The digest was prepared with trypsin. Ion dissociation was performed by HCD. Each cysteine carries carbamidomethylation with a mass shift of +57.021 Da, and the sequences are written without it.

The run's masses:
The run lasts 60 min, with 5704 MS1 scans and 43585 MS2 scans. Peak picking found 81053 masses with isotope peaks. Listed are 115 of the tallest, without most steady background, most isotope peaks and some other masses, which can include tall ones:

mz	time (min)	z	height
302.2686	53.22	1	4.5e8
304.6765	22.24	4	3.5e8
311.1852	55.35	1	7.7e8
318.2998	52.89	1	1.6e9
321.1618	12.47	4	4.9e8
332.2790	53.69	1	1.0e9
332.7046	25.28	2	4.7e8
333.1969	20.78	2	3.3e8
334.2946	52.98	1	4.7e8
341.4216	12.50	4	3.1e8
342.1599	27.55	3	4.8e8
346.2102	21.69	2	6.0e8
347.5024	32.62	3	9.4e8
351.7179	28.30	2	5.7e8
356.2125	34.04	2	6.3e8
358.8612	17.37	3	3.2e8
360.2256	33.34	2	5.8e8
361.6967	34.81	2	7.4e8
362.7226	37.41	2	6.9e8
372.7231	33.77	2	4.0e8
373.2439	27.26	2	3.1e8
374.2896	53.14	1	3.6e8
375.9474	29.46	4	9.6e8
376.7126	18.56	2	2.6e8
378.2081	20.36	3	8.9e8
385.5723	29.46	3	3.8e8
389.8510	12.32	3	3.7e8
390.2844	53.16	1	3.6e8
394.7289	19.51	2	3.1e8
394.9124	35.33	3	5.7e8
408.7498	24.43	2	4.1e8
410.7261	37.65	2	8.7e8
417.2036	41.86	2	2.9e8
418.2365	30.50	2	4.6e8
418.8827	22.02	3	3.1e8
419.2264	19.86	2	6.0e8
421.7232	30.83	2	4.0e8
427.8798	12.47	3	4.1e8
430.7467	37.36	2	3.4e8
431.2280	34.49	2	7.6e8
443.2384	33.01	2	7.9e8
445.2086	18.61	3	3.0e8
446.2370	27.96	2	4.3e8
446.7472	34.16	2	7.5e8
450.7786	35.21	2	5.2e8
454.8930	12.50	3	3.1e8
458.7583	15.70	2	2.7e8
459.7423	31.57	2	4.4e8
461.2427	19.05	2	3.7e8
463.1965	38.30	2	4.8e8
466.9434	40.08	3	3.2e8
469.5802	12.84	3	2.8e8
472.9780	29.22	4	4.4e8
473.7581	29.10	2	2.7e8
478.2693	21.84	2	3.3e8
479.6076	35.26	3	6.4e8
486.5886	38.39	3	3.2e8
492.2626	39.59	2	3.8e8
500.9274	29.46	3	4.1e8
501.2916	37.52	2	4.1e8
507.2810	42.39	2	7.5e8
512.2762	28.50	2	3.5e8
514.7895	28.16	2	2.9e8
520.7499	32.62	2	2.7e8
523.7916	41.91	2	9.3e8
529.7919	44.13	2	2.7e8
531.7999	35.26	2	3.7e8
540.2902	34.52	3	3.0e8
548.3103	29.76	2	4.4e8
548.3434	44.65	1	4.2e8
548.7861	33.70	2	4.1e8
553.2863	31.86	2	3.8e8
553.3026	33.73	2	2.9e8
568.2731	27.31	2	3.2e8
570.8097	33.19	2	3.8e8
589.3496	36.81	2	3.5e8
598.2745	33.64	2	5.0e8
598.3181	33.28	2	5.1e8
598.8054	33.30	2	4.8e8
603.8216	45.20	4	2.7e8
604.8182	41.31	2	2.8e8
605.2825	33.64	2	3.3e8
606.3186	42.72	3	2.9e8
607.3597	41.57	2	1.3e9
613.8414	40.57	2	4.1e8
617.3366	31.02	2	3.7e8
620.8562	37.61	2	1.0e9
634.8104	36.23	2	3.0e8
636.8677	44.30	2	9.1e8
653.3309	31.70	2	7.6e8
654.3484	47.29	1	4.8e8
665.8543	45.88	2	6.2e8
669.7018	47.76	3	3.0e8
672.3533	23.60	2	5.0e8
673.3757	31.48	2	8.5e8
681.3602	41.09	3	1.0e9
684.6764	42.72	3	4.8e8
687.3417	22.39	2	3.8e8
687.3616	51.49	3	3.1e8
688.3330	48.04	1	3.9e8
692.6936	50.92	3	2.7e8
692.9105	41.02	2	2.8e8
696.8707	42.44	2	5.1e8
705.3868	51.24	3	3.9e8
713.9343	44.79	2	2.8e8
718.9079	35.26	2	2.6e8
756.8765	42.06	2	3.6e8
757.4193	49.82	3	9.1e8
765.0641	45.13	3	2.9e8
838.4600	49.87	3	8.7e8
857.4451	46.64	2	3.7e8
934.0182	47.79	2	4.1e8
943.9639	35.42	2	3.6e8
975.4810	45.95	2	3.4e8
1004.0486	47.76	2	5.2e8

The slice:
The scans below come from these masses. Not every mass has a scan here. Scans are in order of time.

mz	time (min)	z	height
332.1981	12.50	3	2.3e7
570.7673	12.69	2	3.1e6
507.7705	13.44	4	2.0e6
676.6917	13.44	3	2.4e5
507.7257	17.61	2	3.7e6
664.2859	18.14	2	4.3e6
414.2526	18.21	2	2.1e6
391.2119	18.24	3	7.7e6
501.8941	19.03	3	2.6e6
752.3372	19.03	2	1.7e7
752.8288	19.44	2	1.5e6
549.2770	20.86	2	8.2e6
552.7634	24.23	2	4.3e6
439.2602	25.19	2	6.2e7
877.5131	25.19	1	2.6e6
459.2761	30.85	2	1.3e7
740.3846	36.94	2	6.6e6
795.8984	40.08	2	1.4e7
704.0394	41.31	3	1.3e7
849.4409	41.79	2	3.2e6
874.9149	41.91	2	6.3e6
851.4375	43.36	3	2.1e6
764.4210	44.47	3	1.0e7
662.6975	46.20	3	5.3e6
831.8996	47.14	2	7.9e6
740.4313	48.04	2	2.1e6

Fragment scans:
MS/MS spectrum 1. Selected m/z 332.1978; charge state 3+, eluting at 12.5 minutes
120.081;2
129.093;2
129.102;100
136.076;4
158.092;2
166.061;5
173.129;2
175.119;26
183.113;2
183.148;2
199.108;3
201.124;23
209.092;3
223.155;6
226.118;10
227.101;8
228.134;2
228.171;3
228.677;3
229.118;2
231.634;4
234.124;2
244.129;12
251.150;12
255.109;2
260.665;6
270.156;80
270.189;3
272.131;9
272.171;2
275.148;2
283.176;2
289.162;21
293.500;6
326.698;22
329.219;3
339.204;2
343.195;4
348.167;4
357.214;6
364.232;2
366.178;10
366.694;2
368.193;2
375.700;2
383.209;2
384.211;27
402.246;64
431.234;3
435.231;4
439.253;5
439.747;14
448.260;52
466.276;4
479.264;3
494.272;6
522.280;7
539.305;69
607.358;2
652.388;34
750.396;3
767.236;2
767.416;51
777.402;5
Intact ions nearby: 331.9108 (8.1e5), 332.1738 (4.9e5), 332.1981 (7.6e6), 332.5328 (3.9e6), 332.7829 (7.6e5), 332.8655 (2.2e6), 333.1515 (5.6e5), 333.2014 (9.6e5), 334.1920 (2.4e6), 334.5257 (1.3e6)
Assignment: VKDIHLNR
Match confidence: very strong, 99%
Explained peaks:
y1-NH3+: 158.092
y1+: 175.119
int DI-CO: 201.124
int IH-CO: 223.155
int LN: 228.134
b2+: 228.171
int DI: 229.118
int KD: 244.129
int IH: 251.150
y4++: 270.156
y2+: 289.162
y5++: 326.698
b3+: 343.195
int KDI: 357.214
int IHL: 364.232
int DIH: 366.178
y6-NH3++: 375.700
y6++: 384.211
y3+: 402.246
b4-NH3+: 439.253
y7-NH3++: 439.747
y7++: 448.260
int DIHL: 479.264
int KDIH: 494.272
y4-NH3+: 522.280
y4+: 539.305
y5+: 652.388
y6-NH3+: 750.396
y6+: 767.416

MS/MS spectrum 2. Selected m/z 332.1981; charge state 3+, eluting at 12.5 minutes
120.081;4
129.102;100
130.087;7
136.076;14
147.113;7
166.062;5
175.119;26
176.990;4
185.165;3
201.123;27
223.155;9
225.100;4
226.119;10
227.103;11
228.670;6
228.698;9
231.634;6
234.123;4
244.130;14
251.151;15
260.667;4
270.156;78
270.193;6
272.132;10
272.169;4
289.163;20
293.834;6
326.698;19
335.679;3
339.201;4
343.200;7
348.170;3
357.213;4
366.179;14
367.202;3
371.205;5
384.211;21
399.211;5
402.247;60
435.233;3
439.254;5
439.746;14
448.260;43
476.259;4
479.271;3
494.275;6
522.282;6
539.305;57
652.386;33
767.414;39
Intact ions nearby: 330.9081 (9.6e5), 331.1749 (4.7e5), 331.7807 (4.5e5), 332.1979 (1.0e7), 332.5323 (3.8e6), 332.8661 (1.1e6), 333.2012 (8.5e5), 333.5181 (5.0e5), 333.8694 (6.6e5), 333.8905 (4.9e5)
The same precursor as scan 1 and at about the same time. Recurring here: that scan's y3+, y4+, y4++, y5+, y5++, y6+, y6++ and y7++.
Assignment: VKDIHLNR
Match confidence: very strong, 99%
Explained peaks:
y1+: 175.119
int IH-CO: 223.155
int KD: 244.130
int IH: 251.151
y4++: 270.156
y2-NH3+: 272.132
y2+: 289.163
y5++: 326.698
b3+: 343.200
int KDI: 357.213
int DIH: 366.179
y6++: 384.211
y3+: 402.247
b4-NH3+: 439.254
y7-NH3++: 439.746
y7++: 448.260
int KDIH: 494.275
y4-NH3+: 522.282
y4+: 539.305
y5+: 652.386
y6+: 767.414

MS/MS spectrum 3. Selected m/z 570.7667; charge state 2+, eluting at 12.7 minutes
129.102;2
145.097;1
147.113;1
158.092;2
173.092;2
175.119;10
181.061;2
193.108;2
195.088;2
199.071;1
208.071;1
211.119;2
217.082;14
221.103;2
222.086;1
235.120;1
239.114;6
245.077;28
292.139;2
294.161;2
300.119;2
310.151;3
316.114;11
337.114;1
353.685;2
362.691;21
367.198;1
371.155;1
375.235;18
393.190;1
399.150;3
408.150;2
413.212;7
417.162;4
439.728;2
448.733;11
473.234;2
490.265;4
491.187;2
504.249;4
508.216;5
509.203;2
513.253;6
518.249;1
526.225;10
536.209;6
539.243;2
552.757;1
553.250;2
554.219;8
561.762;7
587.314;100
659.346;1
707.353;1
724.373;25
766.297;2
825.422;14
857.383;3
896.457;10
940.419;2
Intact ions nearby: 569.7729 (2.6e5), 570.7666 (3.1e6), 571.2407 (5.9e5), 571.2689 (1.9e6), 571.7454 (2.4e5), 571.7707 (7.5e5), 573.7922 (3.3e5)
Assignment: DEATHPDSLR
Match confidence: very strong, 99%
Explained peaks:
int AT-CO: 145.097
y1-NH3+: 158.092
int AT: 173.092
y1+: 175.119
int TH-CO: 211.119
a2+: 217.082
int TH-H2O: 221.103
int HP: 235.120
int TH: 239.114
b2+: 245.077
int ATH-H2O: 292.139
y5++: 294.161
int PDS: 300.119
int ATH: 310.151
b3+: 316.114
y6-H2O++: 353.685
y6++: 362.691
y3+: 375.235
b4-H2O+: 399.150
y7++: 413.212
b4+: 417.162
y8-H2O++: 439.728
y8++: 448.733
y4-NH3+: 473.234
y4+: 490.265
y9-H2O++: 504.249
y9++: 513.253
a5+: 526.225
b5-H2O+: 536.209
b5+: 554.219
p-H2O++: 561.762
y5+: 587.314
y6-NH3+: 707.353
y6+: 724.373
b7+: 766.297
y7+: 825.422
y8+: 896.457

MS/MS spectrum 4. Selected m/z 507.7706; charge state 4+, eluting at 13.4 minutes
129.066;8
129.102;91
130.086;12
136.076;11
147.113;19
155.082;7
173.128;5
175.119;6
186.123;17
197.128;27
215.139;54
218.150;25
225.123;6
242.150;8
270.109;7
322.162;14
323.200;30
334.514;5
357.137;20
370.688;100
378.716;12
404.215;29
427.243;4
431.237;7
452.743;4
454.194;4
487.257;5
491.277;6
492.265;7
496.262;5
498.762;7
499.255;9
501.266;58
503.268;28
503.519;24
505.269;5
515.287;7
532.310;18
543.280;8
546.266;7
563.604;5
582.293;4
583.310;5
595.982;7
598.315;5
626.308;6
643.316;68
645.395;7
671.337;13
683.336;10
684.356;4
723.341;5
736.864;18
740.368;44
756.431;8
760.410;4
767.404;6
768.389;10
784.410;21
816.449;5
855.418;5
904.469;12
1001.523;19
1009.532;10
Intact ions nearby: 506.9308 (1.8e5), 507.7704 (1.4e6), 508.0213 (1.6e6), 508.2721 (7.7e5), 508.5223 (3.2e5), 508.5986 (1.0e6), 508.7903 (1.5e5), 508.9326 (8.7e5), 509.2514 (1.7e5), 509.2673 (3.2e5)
Assignment: EIGKKPGDTTPGSDLKGEAK
Match confidence: very strong, 99%
Explained peaks:
y1-H2O+: 129.102
y1-NH3+: 130.086
y1+: 147.113
int PG: 155.082
b5+++: 186.123
a2+: 215.139
y2+: 218.150
b2-H2O+: 225.123
int PGD: 270.109
y6++: 323.200
y10+++: 334.514
int PGSD: 357.137
y4+: 404.215
y9++: 452.743
y10-H2O++: 492.265
y10++: 501.266
p-H2O++++: 503.268
p-NH3++++: 503.519
b10-H2O++: 505.269
y5-NH3+: 515.287
y5+: 532.310
y11-NH3++: 543.280
y18+++: 595.982
int PGSDLK: 598.315
b13-NH3++: 626.308
y6+: 645.395
b14-H2O++: 683.336
y15++: 736.864
b15-NH3++: 740.368
y7+: 760.410
y9+: 904.469
y10+: 1001.523
b10-H2O+: 1009.532

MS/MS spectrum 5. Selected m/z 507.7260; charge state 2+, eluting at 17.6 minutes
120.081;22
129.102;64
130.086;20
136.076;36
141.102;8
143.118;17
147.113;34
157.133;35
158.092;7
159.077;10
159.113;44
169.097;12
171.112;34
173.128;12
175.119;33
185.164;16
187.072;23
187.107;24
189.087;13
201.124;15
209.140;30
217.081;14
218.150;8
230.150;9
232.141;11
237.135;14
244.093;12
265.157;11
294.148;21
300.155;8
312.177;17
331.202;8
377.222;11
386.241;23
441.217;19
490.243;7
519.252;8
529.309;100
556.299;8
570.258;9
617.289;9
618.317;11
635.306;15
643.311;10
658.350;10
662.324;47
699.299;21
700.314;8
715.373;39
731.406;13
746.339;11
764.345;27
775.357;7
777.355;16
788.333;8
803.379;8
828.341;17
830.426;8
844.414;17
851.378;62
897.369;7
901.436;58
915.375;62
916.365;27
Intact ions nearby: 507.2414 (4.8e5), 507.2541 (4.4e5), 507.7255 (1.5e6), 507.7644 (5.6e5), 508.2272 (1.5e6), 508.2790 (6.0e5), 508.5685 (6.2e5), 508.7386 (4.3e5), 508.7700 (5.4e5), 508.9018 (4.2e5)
Assignment: VSEEEFM[+15.9949]K
Match confidence: very strong, 99%
Explained peaks:
immonium F: 120.081
y1-H2O+: 129.102
y1-NH3+: 130.086
y1+: 147.113
a2+: 159.113
b2-H2O+: 169.097
b2+: 187.107
y2-CH4SO+: 230.150
y2+: 294.148
y3+: 441.217
y4+: 570.258
y5-CH4SO+: 635.306
y5+: 699.299
y6-CH4SO+: 764.345
y6+: 828.341
y7-CH4SO+: 851.378
y7-H2O+: 897.369
y7+: 915.375

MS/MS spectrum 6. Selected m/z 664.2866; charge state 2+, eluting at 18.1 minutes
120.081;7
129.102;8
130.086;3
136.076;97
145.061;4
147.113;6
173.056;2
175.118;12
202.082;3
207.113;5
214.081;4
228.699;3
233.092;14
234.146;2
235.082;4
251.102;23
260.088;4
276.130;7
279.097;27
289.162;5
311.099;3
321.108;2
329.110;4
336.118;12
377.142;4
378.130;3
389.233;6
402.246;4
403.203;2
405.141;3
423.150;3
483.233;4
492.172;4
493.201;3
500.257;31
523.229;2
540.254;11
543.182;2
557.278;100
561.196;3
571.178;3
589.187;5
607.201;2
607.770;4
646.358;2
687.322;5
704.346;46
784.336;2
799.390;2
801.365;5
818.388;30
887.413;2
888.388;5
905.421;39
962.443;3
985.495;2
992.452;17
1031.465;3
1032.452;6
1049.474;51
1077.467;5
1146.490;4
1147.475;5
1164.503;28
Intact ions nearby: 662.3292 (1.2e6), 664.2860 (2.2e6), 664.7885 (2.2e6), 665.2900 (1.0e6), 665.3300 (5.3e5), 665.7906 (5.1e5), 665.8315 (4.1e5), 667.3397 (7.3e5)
Assignment: YDGSSNFGPNNR
Match confidence: very strong, 99%
Explained peaks:
immonium F: 120.081
immonium Y: 136.076
int GS: 145.061
int DG: 173.056
y1+: 175.118
int SN: 202.082
a2+: 251.102
int DGS: 260.088
b2+: 279.097
y2+: 289.162
b3+: 336.118
y3+: 403.203
b4-H2O+: 405.141
b4+: 423.150
y4-NH3+: 483.233
b5-H2O+: 492.172
y4+: 500.257
y5-NH3+: 540.254
y5+: 557.278
b6-NH3+: 607.201
y6-NH3+: 687.322
y6+: 704.346
y7-NH3+: 801.365
y7+: 818.388
y8-H2O+: 887.413
y8-NH3+: 888.388
y8+: 905.421
y9+: 992.452
y10-H2O+: 1031.465
y10-NH3+: 1032.452
y10+: 1049.474
y11-H2O+: 1146.490
y11-NH3+: 1147.475
y11+: 1164.503

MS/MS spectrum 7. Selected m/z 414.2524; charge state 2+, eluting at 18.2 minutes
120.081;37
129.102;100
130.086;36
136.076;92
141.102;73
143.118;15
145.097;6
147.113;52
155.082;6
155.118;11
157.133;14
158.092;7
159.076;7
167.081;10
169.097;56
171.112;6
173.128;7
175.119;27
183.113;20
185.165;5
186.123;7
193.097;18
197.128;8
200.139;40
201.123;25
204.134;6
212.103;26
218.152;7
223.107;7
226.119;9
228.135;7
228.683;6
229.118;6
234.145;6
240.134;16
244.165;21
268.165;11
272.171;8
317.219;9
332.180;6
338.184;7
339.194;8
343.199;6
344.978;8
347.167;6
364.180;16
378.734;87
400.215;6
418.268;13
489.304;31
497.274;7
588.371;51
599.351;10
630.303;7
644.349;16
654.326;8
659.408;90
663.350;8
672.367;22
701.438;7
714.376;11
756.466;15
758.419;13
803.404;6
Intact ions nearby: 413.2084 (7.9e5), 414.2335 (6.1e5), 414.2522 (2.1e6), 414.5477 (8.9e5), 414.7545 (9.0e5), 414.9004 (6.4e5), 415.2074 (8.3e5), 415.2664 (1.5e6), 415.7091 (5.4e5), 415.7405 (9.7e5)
Assignment: APAVATGIK
Match confidence: very strong, 99%
Explained peaks:
y1-H2O+: 129.102
y1-NH3+: 130.086
a2+: 141.102
int AV-CO: 143.118
y1+: 147.113
int TG: 159.076
b2+: 169.097
int AV: 171.112
y4-NH3++: 201.123
b3+: 240.134
int PAV: 268.165
y3+: 317.219
int AVAT: 343.199
y8++: 378.734
y4+: 418.268
y5+: 489.304
int PAVATG: 497.274
y6+: 588.371
y7+: 659.408
y8+: 756.466

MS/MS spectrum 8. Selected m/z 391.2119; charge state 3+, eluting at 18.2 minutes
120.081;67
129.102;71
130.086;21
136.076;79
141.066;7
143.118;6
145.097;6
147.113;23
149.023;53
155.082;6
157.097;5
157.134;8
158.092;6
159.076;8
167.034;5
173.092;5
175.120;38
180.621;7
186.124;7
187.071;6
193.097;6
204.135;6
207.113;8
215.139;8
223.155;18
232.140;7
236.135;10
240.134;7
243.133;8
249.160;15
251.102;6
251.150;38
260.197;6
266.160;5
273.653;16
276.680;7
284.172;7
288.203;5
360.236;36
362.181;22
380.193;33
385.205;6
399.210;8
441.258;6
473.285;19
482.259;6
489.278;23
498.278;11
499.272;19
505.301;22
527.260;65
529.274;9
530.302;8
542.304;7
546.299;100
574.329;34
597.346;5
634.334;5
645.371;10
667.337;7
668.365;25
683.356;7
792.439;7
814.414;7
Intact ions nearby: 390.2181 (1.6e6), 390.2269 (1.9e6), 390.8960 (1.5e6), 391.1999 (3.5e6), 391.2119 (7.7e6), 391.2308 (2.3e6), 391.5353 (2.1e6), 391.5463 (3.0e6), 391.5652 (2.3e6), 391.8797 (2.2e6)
Assignment: HLEFVGEGKR
Match confidence: very strong, 99%
Explained peaks:
immonium F: 120.081
int VG-CO: 129.102
int VG: 157.097
y1-NH3+: 158.092
int GE-CO: 159.076
y1+: 175.120
y3++: 180.621
int GK: 186.124
int GE: 187.071
int LE-CO: 215.139
a2+: 223.155
y4-H2O++: 236.135
int LE: 243.133
b2+: 251.150
y5++: 273.653
y3+: 360.236
b3-H2O+: 362.181
b3+: 380.193
p-H2O+++: 385.205
y4+: 489.278
b4+: 527.260
y5-NH3+: 529.274
y5+: 546.299
y6+: 645.371
b6+: 683.356
y7+: 792.439

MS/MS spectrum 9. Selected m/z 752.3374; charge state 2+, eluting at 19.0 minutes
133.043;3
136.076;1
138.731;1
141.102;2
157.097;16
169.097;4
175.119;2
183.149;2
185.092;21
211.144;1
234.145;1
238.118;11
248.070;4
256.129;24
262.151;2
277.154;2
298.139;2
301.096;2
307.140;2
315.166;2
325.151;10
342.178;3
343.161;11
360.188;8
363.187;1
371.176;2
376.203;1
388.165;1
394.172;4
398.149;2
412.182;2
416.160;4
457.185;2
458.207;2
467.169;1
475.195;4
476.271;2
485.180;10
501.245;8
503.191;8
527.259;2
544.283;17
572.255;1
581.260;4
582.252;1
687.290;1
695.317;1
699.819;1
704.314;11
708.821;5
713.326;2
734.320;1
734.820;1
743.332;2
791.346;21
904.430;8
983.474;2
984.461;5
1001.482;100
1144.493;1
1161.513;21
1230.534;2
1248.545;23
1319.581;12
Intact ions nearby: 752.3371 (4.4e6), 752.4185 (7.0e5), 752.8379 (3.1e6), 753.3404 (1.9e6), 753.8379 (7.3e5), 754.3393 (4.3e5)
Assignment: SPASCPLSCPANSR
Match confidence: very strong, 99%
Explained peaks:
immonium C(cam): 133.043
int PA-CO: 141.102
a2+: 157.097
int PA: 169.097
y1+: 175.119
int PL-CO: 183.149
b2+: 185.092
int PL: 211.144
b3-H2O+: 238.118
int SC: 248.070
b3+: 256.129
y2+: 262.151
a4+: 315.166
b4-H2O+: 325.151
b4+: 343.161
int CPL: 371.176
int PASC: 416.160
int SCPL: 458.207
a5+: 475.195
b5-H2O+: 485.180
y9++: 501.245
b5+: 503.191
y5-NH3+: 527.259
y5+: 544.283
y10-H2O++: 572.255
y10++: 581.260
y6-NH3+: 687.290
b7-H2O+: 695.317
y13-H2O++: 699.819
y6+: 704.314
y13++: 708.821
b7+: 713.326
p-H2O++: 743.332
y7+: 791.346
y8+: 904.430
y9-H2O+: 983.474
y9-NH3+: 984.461
y9+: 1001.482
y10-NH3+: 1144.493
y10+: 1161.513
y11-H2O+: 1230.534
y11+: 1248.545
y12+: 1319.581

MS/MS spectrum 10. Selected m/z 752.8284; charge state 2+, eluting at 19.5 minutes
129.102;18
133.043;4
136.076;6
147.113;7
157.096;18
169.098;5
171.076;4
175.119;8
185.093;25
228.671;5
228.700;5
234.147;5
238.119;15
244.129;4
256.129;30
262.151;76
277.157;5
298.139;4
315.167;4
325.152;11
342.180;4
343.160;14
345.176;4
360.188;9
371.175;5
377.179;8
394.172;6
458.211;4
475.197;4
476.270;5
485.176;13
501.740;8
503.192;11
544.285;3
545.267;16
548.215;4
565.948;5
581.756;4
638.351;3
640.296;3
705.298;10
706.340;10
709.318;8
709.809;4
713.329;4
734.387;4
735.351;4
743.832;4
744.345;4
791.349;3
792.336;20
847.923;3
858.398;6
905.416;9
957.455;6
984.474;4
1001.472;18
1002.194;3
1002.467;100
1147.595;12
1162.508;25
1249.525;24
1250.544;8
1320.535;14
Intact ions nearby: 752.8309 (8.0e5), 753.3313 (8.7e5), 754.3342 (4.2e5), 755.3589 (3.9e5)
Compared with scan 9, this peptide measures about 0.98 Da heavier. Recurring here: scan 9's b2+, b3+, b4+, b5+, b7+, y1+ and y2+. Shifted by that mass: that scan's y5+ to 545.267, y6+ to 705.298, y7+ to 792.336, y8+ to 905.416, y9+ to 1002.467.
Assignment: SPASCPLSCPAN[+0.9840]SR
Match confidence: very strong, 99%
Explained peaks:
immonium C(cam): 133.043
a2+: 157.096
int PA: 169.098
y1+: 175.119
b2+: 185.093
b3-H2O+: 238.119
b3+: 256.129
y2+: 262.151
a4+: 315.167
b4-H2O+: 325.152
b4+: 343.160
int CPL: 371.175
y3+: 377.179
a5+: 475.197
b5-H2O+: 485.176
y9++: 501.740
b5+: 503.192
y5+: 545.267
y10++: 581.756
y6+: 705.298
y13++: 709.318
b7+: 713.329
p-H2O++: 743.832
y7+: 792.336
y8+: 905.416
y9+: 1002.467
y10+: 1162.508
y11+: 1249.525

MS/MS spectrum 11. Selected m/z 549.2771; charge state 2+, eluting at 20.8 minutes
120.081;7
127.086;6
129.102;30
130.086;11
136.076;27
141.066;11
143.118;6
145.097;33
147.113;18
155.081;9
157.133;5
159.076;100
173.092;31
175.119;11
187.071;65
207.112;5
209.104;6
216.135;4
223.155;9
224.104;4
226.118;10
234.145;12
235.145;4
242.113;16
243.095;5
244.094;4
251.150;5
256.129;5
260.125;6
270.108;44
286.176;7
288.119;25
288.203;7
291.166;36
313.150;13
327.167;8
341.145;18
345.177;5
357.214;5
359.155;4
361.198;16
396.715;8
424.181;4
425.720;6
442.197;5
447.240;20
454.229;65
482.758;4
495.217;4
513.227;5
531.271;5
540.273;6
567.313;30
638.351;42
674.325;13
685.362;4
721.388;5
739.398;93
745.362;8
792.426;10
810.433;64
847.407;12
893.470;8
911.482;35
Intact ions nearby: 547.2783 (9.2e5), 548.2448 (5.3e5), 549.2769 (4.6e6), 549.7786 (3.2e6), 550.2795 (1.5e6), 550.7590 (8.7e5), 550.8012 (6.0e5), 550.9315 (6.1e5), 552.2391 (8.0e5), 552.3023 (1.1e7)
Assignment: DATATAIYGSK
Match confidence: very strong, 99%
Explained peaks:
y1-H2O+: 129.102
y1-NH3+: 130.086
immonium Y: 136.076
int AT-CO: 145.097
y1+: 147.113
int AT-H2O: 155.081
a2+: 159.076
int AT: 173.092
b2+: 187.071
y2-H2O+: 216.135
y2+: 234.145
a3+: 260.125
b3-H2O+: 270.108
int TAI: 286.176
b3+: 288.119
y3+: 291.166
b4-H2O+: 341.145
int ATAT: 345.177
int ATAI: 357.214
b4+: 359.155
y7-H2O++: 361.198
y8-H2O++: 396.715
b5-H2O+: 442.197
y9-H2O++: 447.240
y4+: 454.229
y10-H2O++: 482.758
b6-H2O+: 513.227
p-H2O++: 540.273
y5+: 567.313
y6+: 638.351
y7-H2O+: 721.388
y7+: 739.398
y8-H2O+: 792.426
y8+: 810.433
y9-H2O+: 893.470
y9+: 911.482

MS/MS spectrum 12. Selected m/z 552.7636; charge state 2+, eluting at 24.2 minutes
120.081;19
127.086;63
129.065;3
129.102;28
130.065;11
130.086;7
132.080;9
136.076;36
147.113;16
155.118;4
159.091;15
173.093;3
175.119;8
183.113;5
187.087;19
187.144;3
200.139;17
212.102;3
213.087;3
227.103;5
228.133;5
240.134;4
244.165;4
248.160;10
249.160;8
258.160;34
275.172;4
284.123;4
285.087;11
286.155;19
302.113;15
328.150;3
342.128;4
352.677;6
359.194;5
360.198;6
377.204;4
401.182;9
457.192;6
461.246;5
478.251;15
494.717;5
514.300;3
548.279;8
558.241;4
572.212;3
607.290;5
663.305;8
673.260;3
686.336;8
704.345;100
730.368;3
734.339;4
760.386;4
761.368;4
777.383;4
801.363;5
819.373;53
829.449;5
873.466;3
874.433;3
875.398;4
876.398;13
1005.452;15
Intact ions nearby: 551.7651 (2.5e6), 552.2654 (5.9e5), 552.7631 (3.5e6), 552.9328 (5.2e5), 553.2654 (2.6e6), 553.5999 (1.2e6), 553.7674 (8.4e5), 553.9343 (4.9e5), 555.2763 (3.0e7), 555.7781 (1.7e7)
Assignment: VWDPETETK
Match confidence: very strong, 99%
Explained peaks:
y1-H2O+: 129.102
y1-NH3+: 130.086
y1+: 147.113
immonium W: 159.091
int DP: 213.087
int PE: 227.103
y2+: 248.160
a2+: 258.160
b2+: 286.155
int WD: 302.113
int PET: 328.150
int DPE: 342.128
y6++: 352.677
y3-H2O+: 359.194
y3+: 377.204
b3+: 401.182
int PETE: 457.192
y4+: 478.251
y8-NH3++: 494.717
int PETET: 558.241
y5+: 607.290
y6-H2O+: 686.336
y6+: 704.345
y7-H2O+: 801.363
y7+: 819.373
y8+: 1005.452

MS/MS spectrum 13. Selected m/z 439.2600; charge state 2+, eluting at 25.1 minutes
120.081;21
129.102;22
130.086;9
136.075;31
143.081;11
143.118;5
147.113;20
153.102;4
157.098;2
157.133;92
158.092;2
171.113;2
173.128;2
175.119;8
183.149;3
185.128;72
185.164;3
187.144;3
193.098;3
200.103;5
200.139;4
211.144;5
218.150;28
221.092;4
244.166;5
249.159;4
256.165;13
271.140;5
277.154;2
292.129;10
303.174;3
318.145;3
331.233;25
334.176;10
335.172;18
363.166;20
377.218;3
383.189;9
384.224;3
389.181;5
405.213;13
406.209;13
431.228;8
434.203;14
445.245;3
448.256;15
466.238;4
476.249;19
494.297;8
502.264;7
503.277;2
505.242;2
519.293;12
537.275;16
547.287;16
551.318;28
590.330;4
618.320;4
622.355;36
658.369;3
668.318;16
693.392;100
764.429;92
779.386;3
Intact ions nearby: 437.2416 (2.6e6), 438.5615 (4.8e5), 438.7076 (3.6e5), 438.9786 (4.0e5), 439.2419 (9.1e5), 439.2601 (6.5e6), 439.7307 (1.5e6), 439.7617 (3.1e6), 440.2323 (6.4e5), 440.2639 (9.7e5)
Assignment: IAAAGYLAK
Match confidence: very strong, 99%
Explained peaks:
y1-H2O+: 129.102
y1-NH3+: 130.086
immonium Y: 136.075
int AA: 143.081
y1+: 147.113
a2+: 157.133
b2+: 185.128
int GY-CO: 193.098
int AAG: 200.103
y2-H2O+: 200.139
y2+: 218.150
int GY: 221.092
int YL-CO: 249.159
b3+: 256.165
int AAAG: 271.140
int YL: 277.154
int AGY: 292.129
y3+: 331.233
int GYL: 334.176
int AAGY: 363.166
b5+: 384.224
int AGYL: 405.213
y4+: 494.297
a6+: 519.293
b6+: 547.287
y5+: 551.318
y6+: 622.355
y7+: 693.392
y8+: 764.429

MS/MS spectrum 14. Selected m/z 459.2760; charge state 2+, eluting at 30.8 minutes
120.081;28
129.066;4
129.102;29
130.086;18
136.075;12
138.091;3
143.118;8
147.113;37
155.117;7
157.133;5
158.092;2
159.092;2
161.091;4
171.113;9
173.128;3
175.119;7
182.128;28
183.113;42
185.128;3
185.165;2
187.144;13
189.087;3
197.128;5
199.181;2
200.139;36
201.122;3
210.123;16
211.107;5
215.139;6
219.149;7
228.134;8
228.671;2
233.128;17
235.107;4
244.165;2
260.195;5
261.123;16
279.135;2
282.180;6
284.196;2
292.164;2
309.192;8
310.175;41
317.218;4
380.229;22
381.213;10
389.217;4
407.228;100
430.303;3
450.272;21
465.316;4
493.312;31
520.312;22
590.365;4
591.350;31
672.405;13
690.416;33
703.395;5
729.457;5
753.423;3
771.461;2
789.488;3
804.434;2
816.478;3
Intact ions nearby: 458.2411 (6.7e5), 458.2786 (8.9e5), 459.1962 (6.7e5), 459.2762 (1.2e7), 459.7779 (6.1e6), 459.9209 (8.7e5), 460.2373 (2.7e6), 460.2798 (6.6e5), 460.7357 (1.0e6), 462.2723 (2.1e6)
Assignment: QVVALPYK
Match confidence: very strong, 99%
Explained peaks:
y1-H2O+: 129.102
y1-NH3+: 130.086
immonium Y: 136.075
int VA-CO: 143.118
y1+: 147.113
int AL-CO: 157.133
int VA: 171.113
int AL: 185.128
a2+: 200.139
b2-H2O+: 210.123
b2-NH3+: 211.107
b2+: 228.134
int PY-CO: 233.128
int PY: 261.123
int ALP: 282.180
int VAL: 284.196
y2-H2O+: 292.164
b3-H2O+: 309.192
y2+: 310.175
b4-H2O+: 380.229
b4-NH3+: 381.213
y3-H2O+: 389.217
y3+: 407.228
p-H2O++: 450.272
b5-H2O+: 493.312
y4+: 520.312
b6-H2O+: 590.365
y5+: 591.350
y6+: 690.416
b7-H2O+: 753.423
y7+: 789.488

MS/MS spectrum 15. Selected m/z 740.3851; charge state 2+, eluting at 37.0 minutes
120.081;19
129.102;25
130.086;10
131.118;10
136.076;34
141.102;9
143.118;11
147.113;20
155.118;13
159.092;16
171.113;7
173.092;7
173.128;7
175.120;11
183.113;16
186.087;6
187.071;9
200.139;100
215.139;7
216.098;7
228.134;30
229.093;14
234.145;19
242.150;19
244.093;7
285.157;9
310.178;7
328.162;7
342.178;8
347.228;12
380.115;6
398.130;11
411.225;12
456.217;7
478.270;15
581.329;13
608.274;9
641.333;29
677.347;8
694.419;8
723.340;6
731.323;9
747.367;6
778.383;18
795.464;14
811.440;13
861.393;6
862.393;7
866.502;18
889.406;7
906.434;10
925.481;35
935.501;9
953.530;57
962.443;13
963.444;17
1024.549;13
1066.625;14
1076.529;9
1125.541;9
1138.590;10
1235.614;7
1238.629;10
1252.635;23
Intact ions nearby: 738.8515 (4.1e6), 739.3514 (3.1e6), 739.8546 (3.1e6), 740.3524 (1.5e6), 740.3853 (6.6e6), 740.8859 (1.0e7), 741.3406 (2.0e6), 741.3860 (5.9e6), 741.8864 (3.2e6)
Assignment: NINNVNAVYMLSK
Match confidence: very strong, 99%
Explained peaks:
y1-H2O+: 129.102
y1-NH3+: 130.086
immonium Y: 136.076
int AV-CO: 143.118
y1+: 147.113
int AV: 171.113
int NA: 186.087
a2+: 200.139
b2+: 228.134
int NN: 229.093
y2+: 234.145
int VNA: 285.157
int NNV: 328.162
b3+: 342.178
y3+: 347.228
b4+: 456.217
y4+: 478.270
y5+: 641.333
b7-NH3+: 723.340
y7+: 811.440
y8+: 925.481
y9+: 1024.549
y10+: 1138.590
y11-NH3+: 1235.614
y11+: 1252.635

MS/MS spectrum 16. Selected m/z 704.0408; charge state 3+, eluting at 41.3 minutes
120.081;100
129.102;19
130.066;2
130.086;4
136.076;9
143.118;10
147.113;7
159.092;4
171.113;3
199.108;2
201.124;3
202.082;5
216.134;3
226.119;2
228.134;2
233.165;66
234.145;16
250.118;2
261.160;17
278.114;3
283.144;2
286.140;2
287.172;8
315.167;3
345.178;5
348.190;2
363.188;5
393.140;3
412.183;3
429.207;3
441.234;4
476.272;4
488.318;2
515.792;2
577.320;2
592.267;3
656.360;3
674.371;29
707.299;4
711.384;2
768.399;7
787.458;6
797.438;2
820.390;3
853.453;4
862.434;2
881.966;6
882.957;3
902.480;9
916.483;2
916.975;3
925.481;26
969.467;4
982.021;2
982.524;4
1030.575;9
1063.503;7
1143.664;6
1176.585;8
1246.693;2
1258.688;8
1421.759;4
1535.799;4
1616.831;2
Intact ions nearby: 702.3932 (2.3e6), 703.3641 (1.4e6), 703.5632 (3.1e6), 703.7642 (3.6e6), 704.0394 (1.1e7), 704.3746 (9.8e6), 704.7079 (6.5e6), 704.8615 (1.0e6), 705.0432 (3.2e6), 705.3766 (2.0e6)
Assignment: FLSGGINYDIKDIPTLESK
Match confidence: very strong, 99%
Explained peaks:
immonium F: 120.081
y1-H2O+: 129.102
y1-NH3+: 130.086
immonium Y: 136.076
int GI-CO: 143.118
y1+: 147.113
int GI: 171.113
int PT: 199.108
int LS: 201.124
int SGG: 202.082
y2-H2O+: 216.134
int IN: 228.134
a2+: 233.165
y2+: 234.145
int NY-CO: 250.118
b2+: 261.160
int NY: 278.114
int LSGG: 315.167
y3-H2O+: 345.178
b3+: 348.190
y3+: 363.188
int NYD: 393.140
int PTLE: 441.234
y4+: 476.272
y9++: 515.792
y5+: 577.320
y6-H2O+: 656.360
y6+: 674.371
y12++: 711.384
y13++: 768.399
y7+: 787.458
y15++: 853.453
y16++: 881.966
y8+: 902.480
y17-H2O++: 916.483
y17-NH3++: 916.975
y17++: 925.481
y18++: 982.021
y18++ M+1: 982.524
y9+: 1030.575
b10-NH3+: 1063.503
y10+: 1143.664
y11+: 1258.688
y12+: 1421.759
y13+: 1535.799
b15-H2O+: 1616.831

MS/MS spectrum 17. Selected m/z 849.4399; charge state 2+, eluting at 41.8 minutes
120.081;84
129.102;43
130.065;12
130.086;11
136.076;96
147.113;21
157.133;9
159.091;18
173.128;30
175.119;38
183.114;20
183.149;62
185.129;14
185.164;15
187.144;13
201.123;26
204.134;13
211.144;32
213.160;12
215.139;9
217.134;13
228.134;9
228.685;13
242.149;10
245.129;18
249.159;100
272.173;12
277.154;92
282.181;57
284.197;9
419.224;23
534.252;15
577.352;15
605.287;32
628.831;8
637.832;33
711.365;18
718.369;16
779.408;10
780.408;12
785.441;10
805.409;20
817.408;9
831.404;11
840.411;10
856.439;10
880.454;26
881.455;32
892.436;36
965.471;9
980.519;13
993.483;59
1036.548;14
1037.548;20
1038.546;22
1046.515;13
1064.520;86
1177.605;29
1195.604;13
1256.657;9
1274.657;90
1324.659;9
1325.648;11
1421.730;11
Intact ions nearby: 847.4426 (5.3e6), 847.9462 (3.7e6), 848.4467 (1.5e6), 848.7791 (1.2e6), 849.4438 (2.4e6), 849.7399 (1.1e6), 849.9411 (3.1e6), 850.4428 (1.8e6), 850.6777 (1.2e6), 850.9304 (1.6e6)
Assignment: YLFPIATSSIADSQGK
Match confidence: very strong, 99%
Explained peaks:
immonium F: 120.081
y1-H2O+: 129.102
y1-NH3+: 130.086
immonium Y: 136.076
y1+: 147.113
int IA-CO: 157.133
int SI-CO: 173.128
int SI-H2O: 183.114
int PI-CO: 183.149
int IA: 185.129
int SI: 201.123
y2+: 204.134
int PI: 211.144
int FP-CO: 217.134
int FP: 245.129
a2+: 249.159
b2+: 277.154
int PIA: 282.181
y4+: 419.224
y5+: 534.252
y6+: 605.287
y13-H2O++: 628.831
y13++: 637.832
y14++: 711.365
y7+: 718.369
y8+: 805.409
y9+: 892.436
y10+: 993.483
y11-H2O+: 1046.515
y11+: 1064.520
y12+: 1177.605
y13-H2O+: 1256.657
y13+: 1274.657
y14+: 1421.730

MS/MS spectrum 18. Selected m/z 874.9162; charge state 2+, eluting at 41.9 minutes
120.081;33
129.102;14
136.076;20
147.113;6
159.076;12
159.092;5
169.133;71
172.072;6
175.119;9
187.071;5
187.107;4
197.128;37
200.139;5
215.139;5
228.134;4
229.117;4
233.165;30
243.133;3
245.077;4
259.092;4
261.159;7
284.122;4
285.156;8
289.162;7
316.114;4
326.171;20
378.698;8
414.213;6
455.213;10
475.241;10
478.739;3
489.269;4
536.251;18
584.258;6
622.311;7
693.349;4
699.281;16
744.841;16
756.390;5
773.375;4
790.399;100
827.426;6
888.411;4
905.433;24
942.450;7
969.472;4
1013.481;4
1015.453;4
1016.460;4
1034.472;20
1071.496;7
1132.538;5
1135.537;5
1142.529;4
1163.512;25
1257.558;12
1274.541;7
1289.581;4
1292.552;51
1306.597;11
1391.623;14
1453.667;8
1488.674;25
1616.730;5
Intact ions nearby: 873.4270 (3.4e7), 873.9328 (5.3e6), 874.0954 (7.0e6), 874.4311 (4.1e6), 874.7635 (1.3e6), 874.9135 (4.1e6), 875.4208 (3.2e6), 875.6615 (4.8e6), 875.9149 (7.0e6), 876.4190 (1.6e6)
Assignment: FIPVEEEDPAFWNR
Match confidence: very strong, 99%
Explained peaks:
immonium F: 120.081
immonium W: 159.092
int PV-CO: 169.133
y1+: 175.119
int PV: 197.128
int VE: 229.117
a2+: 233.165
int ED: 245.077
int EE: 259.092
b2+: 261.159
int DPA: 284.122
y2+: 289.162
int PVE: 326.171
int PVEE: 455.213
y3+: 475.241
int PVEEE: 584.258
y4+: 622.311
y5+: 693.349
int PVEEED: 699.281
y12++: 744.841
y6-NH3+: 773.375
y6+: 790.399
y7+: 905.433
y8-H2O+: 1016.460
y8+: 1034.472
y9+: 1163.512
y10-H2O+: 1274.541
y10+: 1292.552
y11+: 1391.623
y12+: 1488.674

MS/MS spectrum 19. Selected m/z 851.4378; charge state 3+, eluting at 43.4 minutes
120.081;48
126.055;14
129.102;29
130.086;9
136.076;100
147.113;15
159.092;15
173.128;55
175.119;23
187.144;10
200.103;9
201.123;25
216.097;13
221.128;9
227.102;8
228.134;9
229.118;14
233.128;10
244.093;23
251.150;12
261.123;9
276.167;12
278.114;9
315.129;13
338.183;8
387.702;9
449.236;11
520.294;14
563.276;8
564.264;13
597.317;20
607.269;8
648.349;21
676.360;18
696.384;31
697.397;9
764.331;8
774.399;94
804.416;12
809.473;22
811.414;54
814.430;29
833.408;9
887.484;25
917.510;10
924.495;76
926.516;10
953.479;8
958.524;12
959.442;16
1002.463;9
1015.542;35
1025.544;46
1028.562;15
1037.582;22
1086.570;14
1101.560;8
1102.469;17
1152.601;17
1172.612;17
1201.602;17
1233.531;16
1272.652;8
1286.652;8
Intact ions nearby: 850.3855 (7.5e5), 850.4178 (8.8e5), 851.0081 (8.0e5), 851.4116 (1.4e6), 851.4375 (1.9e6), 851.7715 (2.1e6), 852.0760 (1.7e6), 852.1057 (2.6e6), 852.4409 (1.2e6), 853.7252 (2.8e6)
Assignment: HLFAQVLDIDQADAGALPLDSSQK
Match confidence: very strong, 99%
Explained peaks:
immonium F: 120.081
y1-H2O+: 129.102
y1-NH3+: 130.086
y1+: 147.113
int AQ: 200.103
int LD-CO: 201.123
int SQ: 216.097
int QV: 228.134
int LD: 229.118
int DQ: 244.093
b2+: 251.150
int DQA: 315.129
y7++: 387.702
y4+: 449.236
y5+: 564.264
b5+: 597.317
b12++: 676.360
b6+: 696.384
y7+: 774.399
b7+: 809.473
b16++: 833.408
y8+: 887.484
b8+: 924.495
y9+: 958.524
y10+: 1015.542
b9+: 1037.582
y11+: 1086.570
b10+: 1152.601
y12+: 1201.602
y13+: 1272.652

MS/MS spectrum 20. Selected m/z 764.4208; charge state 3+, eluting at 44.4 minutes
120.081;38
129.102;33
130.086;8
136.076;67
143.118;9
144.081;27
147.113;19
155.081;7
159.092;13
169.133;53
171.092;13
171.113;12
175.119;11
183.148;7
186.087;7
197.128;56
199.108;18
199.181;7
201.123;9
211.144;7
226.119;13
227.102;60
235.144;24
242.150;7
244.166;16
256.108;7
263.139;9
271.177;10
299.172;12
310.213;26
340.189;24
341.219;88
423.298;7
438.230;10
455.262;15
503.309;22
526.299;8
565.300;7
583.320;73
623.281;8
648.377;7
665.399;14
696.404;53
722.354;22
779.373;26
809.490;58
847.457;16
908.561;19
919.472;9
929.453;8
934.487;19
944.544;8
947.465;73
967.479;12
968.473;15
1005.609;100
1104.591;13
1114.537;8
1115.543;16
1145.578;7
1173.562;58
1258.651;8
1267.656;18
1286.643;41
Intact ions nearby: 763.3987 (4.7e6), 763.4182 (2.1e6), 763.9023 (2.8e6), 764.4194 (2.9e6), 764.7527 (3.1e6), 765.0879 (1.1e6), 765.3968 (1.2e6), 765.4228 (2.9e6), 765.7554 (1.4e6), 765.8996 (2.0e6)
Assignment: KTFDMVGPAPELPVILGANPPK
Match confidence: very strong, 99%
Explained peaks:
immonium F: 120.081
y1-H2O+: 129.102
y1-NH3+: 130.086
y1+: 147.113
int GP: 155.081
int PV-CO: 169.133
y3++: 171.113
int LP-CO: 183.148
int AN: 186.087
int PV: 197.128
int PE-CO: 199.108
int LP: 211.144
int GPA: 226.119
int PE: 227.102
int LGA: 242.150
y2+: 244.166
int LPV: 310.213
y7-NH3++: 340.189
y3+: 341.219
int LPVI: 423.298
y4-NH3+: 438.230
y4+: 455.262
y10++: 503.309
y5+: 526.299
y6+: 583.320
b5+: 623.281
y7+: 696.404
b6+: 722.354
b7+: 779.373
y8+: 809.490
y9+: 908.561
a9+: 919.472
b9-H2O+: 929.453
b9+: 947.465
y10+: 1005.609
b11+: 1173.562
a12+: 1258.651
b12+: 1286.643

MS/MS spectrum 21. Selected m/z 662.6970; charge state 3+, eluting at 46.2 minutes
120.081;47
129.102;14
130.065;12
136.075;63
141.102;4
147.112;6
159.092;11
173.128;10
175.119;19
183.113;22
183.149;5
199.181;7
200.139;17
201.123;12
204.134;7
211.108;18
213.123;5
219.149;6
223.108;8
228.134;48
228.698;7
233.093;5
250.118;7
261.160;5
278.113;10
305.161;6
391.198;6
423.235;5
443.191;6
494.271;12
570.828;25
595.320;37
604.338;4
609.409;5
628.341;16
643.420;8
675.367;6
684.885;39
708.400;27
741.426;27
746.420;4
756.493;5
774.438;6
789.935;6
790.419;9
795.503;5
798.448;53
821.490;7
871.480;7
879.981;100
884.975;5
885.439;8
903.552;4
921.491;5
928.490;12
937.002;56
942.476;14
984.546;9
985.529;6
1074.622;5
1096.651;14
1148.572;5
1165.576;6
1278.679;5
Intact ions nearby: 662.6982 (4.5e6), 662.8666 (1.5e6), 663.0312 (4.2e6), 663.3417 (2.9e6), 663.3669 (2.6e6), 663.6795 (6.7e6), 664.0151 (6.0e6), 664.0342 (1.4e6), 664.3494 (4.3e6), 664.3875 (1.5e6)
Assignment: LNYNLLDRYLITATFR
Match confidence: very strong, 99%
Explained peaks:
immonium F: 120.081
immonium Y: 136.075
y1+: 175.119
a2+: 200.139
b2-NH3+: 211.108
b2+: 228.134
int NY-CO: 250.118
int NY: 278.113
y2-NH3+: 305.161
b3+: 391.198
y3+: 423.235
y4+: 494.271
y9++: 570.828
y5+: 595.320
y10++: 628.341
y11++: 684.885
y6+: 708.400
y12++: 741.426
y13-NH3++: 789.935
y13++: 798.448
y7+: 821.490
y14++: 879.981
y15-NH3++: 928.490
y15++: 937.002
y8+: 984.546
b9-NH3+: 1148.572
b10+: 1278.679

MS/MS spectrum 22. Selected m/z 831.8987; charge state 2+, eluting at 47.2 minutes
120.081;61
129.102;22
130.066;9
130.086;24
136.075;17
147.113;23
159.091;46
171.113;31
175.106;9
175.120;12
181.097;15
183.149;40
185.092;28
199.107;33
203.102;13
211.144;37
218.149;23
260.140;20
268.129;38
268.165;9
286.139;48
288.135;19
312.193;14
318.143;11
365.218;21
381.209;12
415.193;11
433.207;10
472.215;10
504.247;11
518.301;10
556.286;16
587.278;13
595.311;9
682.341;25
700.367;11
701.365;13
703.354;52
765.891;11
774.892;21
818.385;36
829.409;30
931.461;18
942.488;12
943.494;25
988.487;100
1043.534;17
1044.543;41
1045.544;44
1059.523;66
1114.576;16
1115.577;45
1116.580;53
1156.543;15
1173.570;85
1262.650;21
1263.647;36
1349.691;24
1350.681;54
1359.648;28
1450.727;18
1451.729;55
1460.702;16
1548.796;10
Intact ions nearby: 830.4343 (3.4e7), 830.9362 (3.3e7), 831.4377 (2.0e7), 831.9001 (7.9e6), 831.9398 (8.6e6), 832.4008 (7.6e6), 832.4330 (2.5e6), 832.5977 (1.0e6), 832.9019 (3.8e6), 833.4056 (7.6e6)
Assignment: TTTWNAGLDFSFFR
Match confidence: very strong, 99%
Explained peaks:
immonium F: 120.081
immonium W: 159.091
a2+: 175.106
y1+: 175.120
b2-H2O+: 185.092
b2+: 203.102
b3-H2O+: 286.139
int GLDF: 433.207
b4-H2O+: 472.215
y4+: 556.286
y10++: 587.278
y5+: 703.354
y6+: 818.385
y7+: 931.461
y8+: 988.487
y9+: 1059.523
y10-NH3+: 1156.543
y10+: 1173.570
y11+: 1359.648
y12+: 1460.702

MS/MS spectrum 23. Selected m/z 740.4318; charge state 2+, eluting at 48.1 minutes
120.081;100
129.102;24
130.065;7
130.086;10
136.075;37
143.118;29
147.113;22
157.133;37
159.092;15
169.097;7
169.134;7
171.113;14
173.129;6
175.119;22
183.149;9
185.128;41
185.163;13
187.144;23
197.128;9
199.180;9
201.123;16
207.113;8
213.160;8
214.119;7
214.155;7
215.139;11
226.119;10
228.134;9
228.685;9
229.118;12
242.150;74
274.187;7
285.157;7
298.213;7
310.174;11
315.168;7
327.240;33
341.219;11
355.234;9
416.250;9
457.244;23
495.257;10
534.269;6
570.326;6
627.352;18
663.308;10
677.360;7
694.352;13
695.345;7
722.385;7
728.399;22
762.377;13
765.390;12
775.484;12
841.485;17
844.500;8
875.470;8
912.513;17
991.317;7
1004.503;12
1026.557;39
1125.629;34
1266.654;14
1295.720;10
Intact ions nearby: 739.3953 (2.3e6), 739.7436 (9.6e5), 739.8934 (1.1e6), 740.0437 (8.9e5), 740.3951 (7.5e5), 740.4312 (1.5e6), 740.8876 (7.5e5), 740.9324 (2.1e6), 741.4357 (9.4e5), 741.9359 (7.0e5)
Assignment: IAGIVNALTGIFYK
Match confidence: very strong, 99%
Explained peaks:
immonium F: 120.081
y1-H2O+: 129.102
y1-NH3+: 130.086
immonium Y: 136.075
int GI-CO: 143.118
y1+: 147.113
a2+: 157.133
int GI: 171.113
b2+: 185.128
int IV-CO: 185.163
int LT-CO: 187.144
int LT-H2O: 197.128
int IV: 213.160
int VN: 214.119
a3+: 214.155
int LT: 215.139
b3+: 242.150
int VNA: 285.157
y2+: 310.174
a4+: 327.240
int AGIV: 341.219
b4+: 355.234
y3+: 457.244
y4+: 570.326
y5+: 627.352
y6+: 728.399
y7+: 841.485
y8+: 912.513
y9+: 1026.557
y10+: 1125.629
y12+: 1295.720

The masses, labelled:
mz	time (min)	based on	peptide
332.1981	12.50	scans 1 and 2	VKDIHLNR
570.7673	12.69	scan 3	DEATHPDSLR
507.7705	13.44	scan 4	EIGKKPGDTTPGSDLKGEAK
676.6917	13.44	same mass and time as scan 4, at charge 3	EIGKKPGDTTPGSDLKGEAK
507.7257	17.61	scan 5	VSEEEFM[+15.9949]K
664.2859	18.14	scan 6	YDGSSNFGPNNR
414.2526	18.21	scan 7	APAVATGIK
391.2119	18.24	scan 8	HLEFVGEGKR
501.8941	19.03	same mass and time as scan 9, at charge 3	SPASCPLSCPANSR
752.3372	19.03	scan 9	SPASCPLSCPANSR
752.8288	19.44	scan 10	SPASCPLSCPAN[+0.9840]SR
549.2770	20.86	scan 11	DATATAIYGSK
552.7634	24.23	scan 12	VWDPETETK
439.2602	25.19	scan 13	IAAAGYLAK
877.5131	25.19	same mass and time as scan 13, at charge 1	IAAAGYLAK
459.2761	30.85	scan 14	QVVALPYK
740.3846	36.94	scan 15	NINNVNAVYMLSK
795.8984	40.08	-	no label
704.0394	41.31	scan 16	FLSGGINYDIKDIPTLESK
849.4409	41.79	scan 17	YLFPIATSSIADSQGK
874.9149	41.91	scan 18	FIPVEEEDPAFWNR
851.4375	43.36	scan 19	HLFAQVLDIDQADAGALPLDSSQK
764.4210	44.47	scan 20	KTFDMVGPAPELPVILGANPPK
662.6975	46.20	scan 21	LNYNLLDRYLITATFR
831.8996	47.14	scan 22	TTTWNAGLDFSFFR
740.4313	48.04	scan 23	IAGIVNALTGIFYK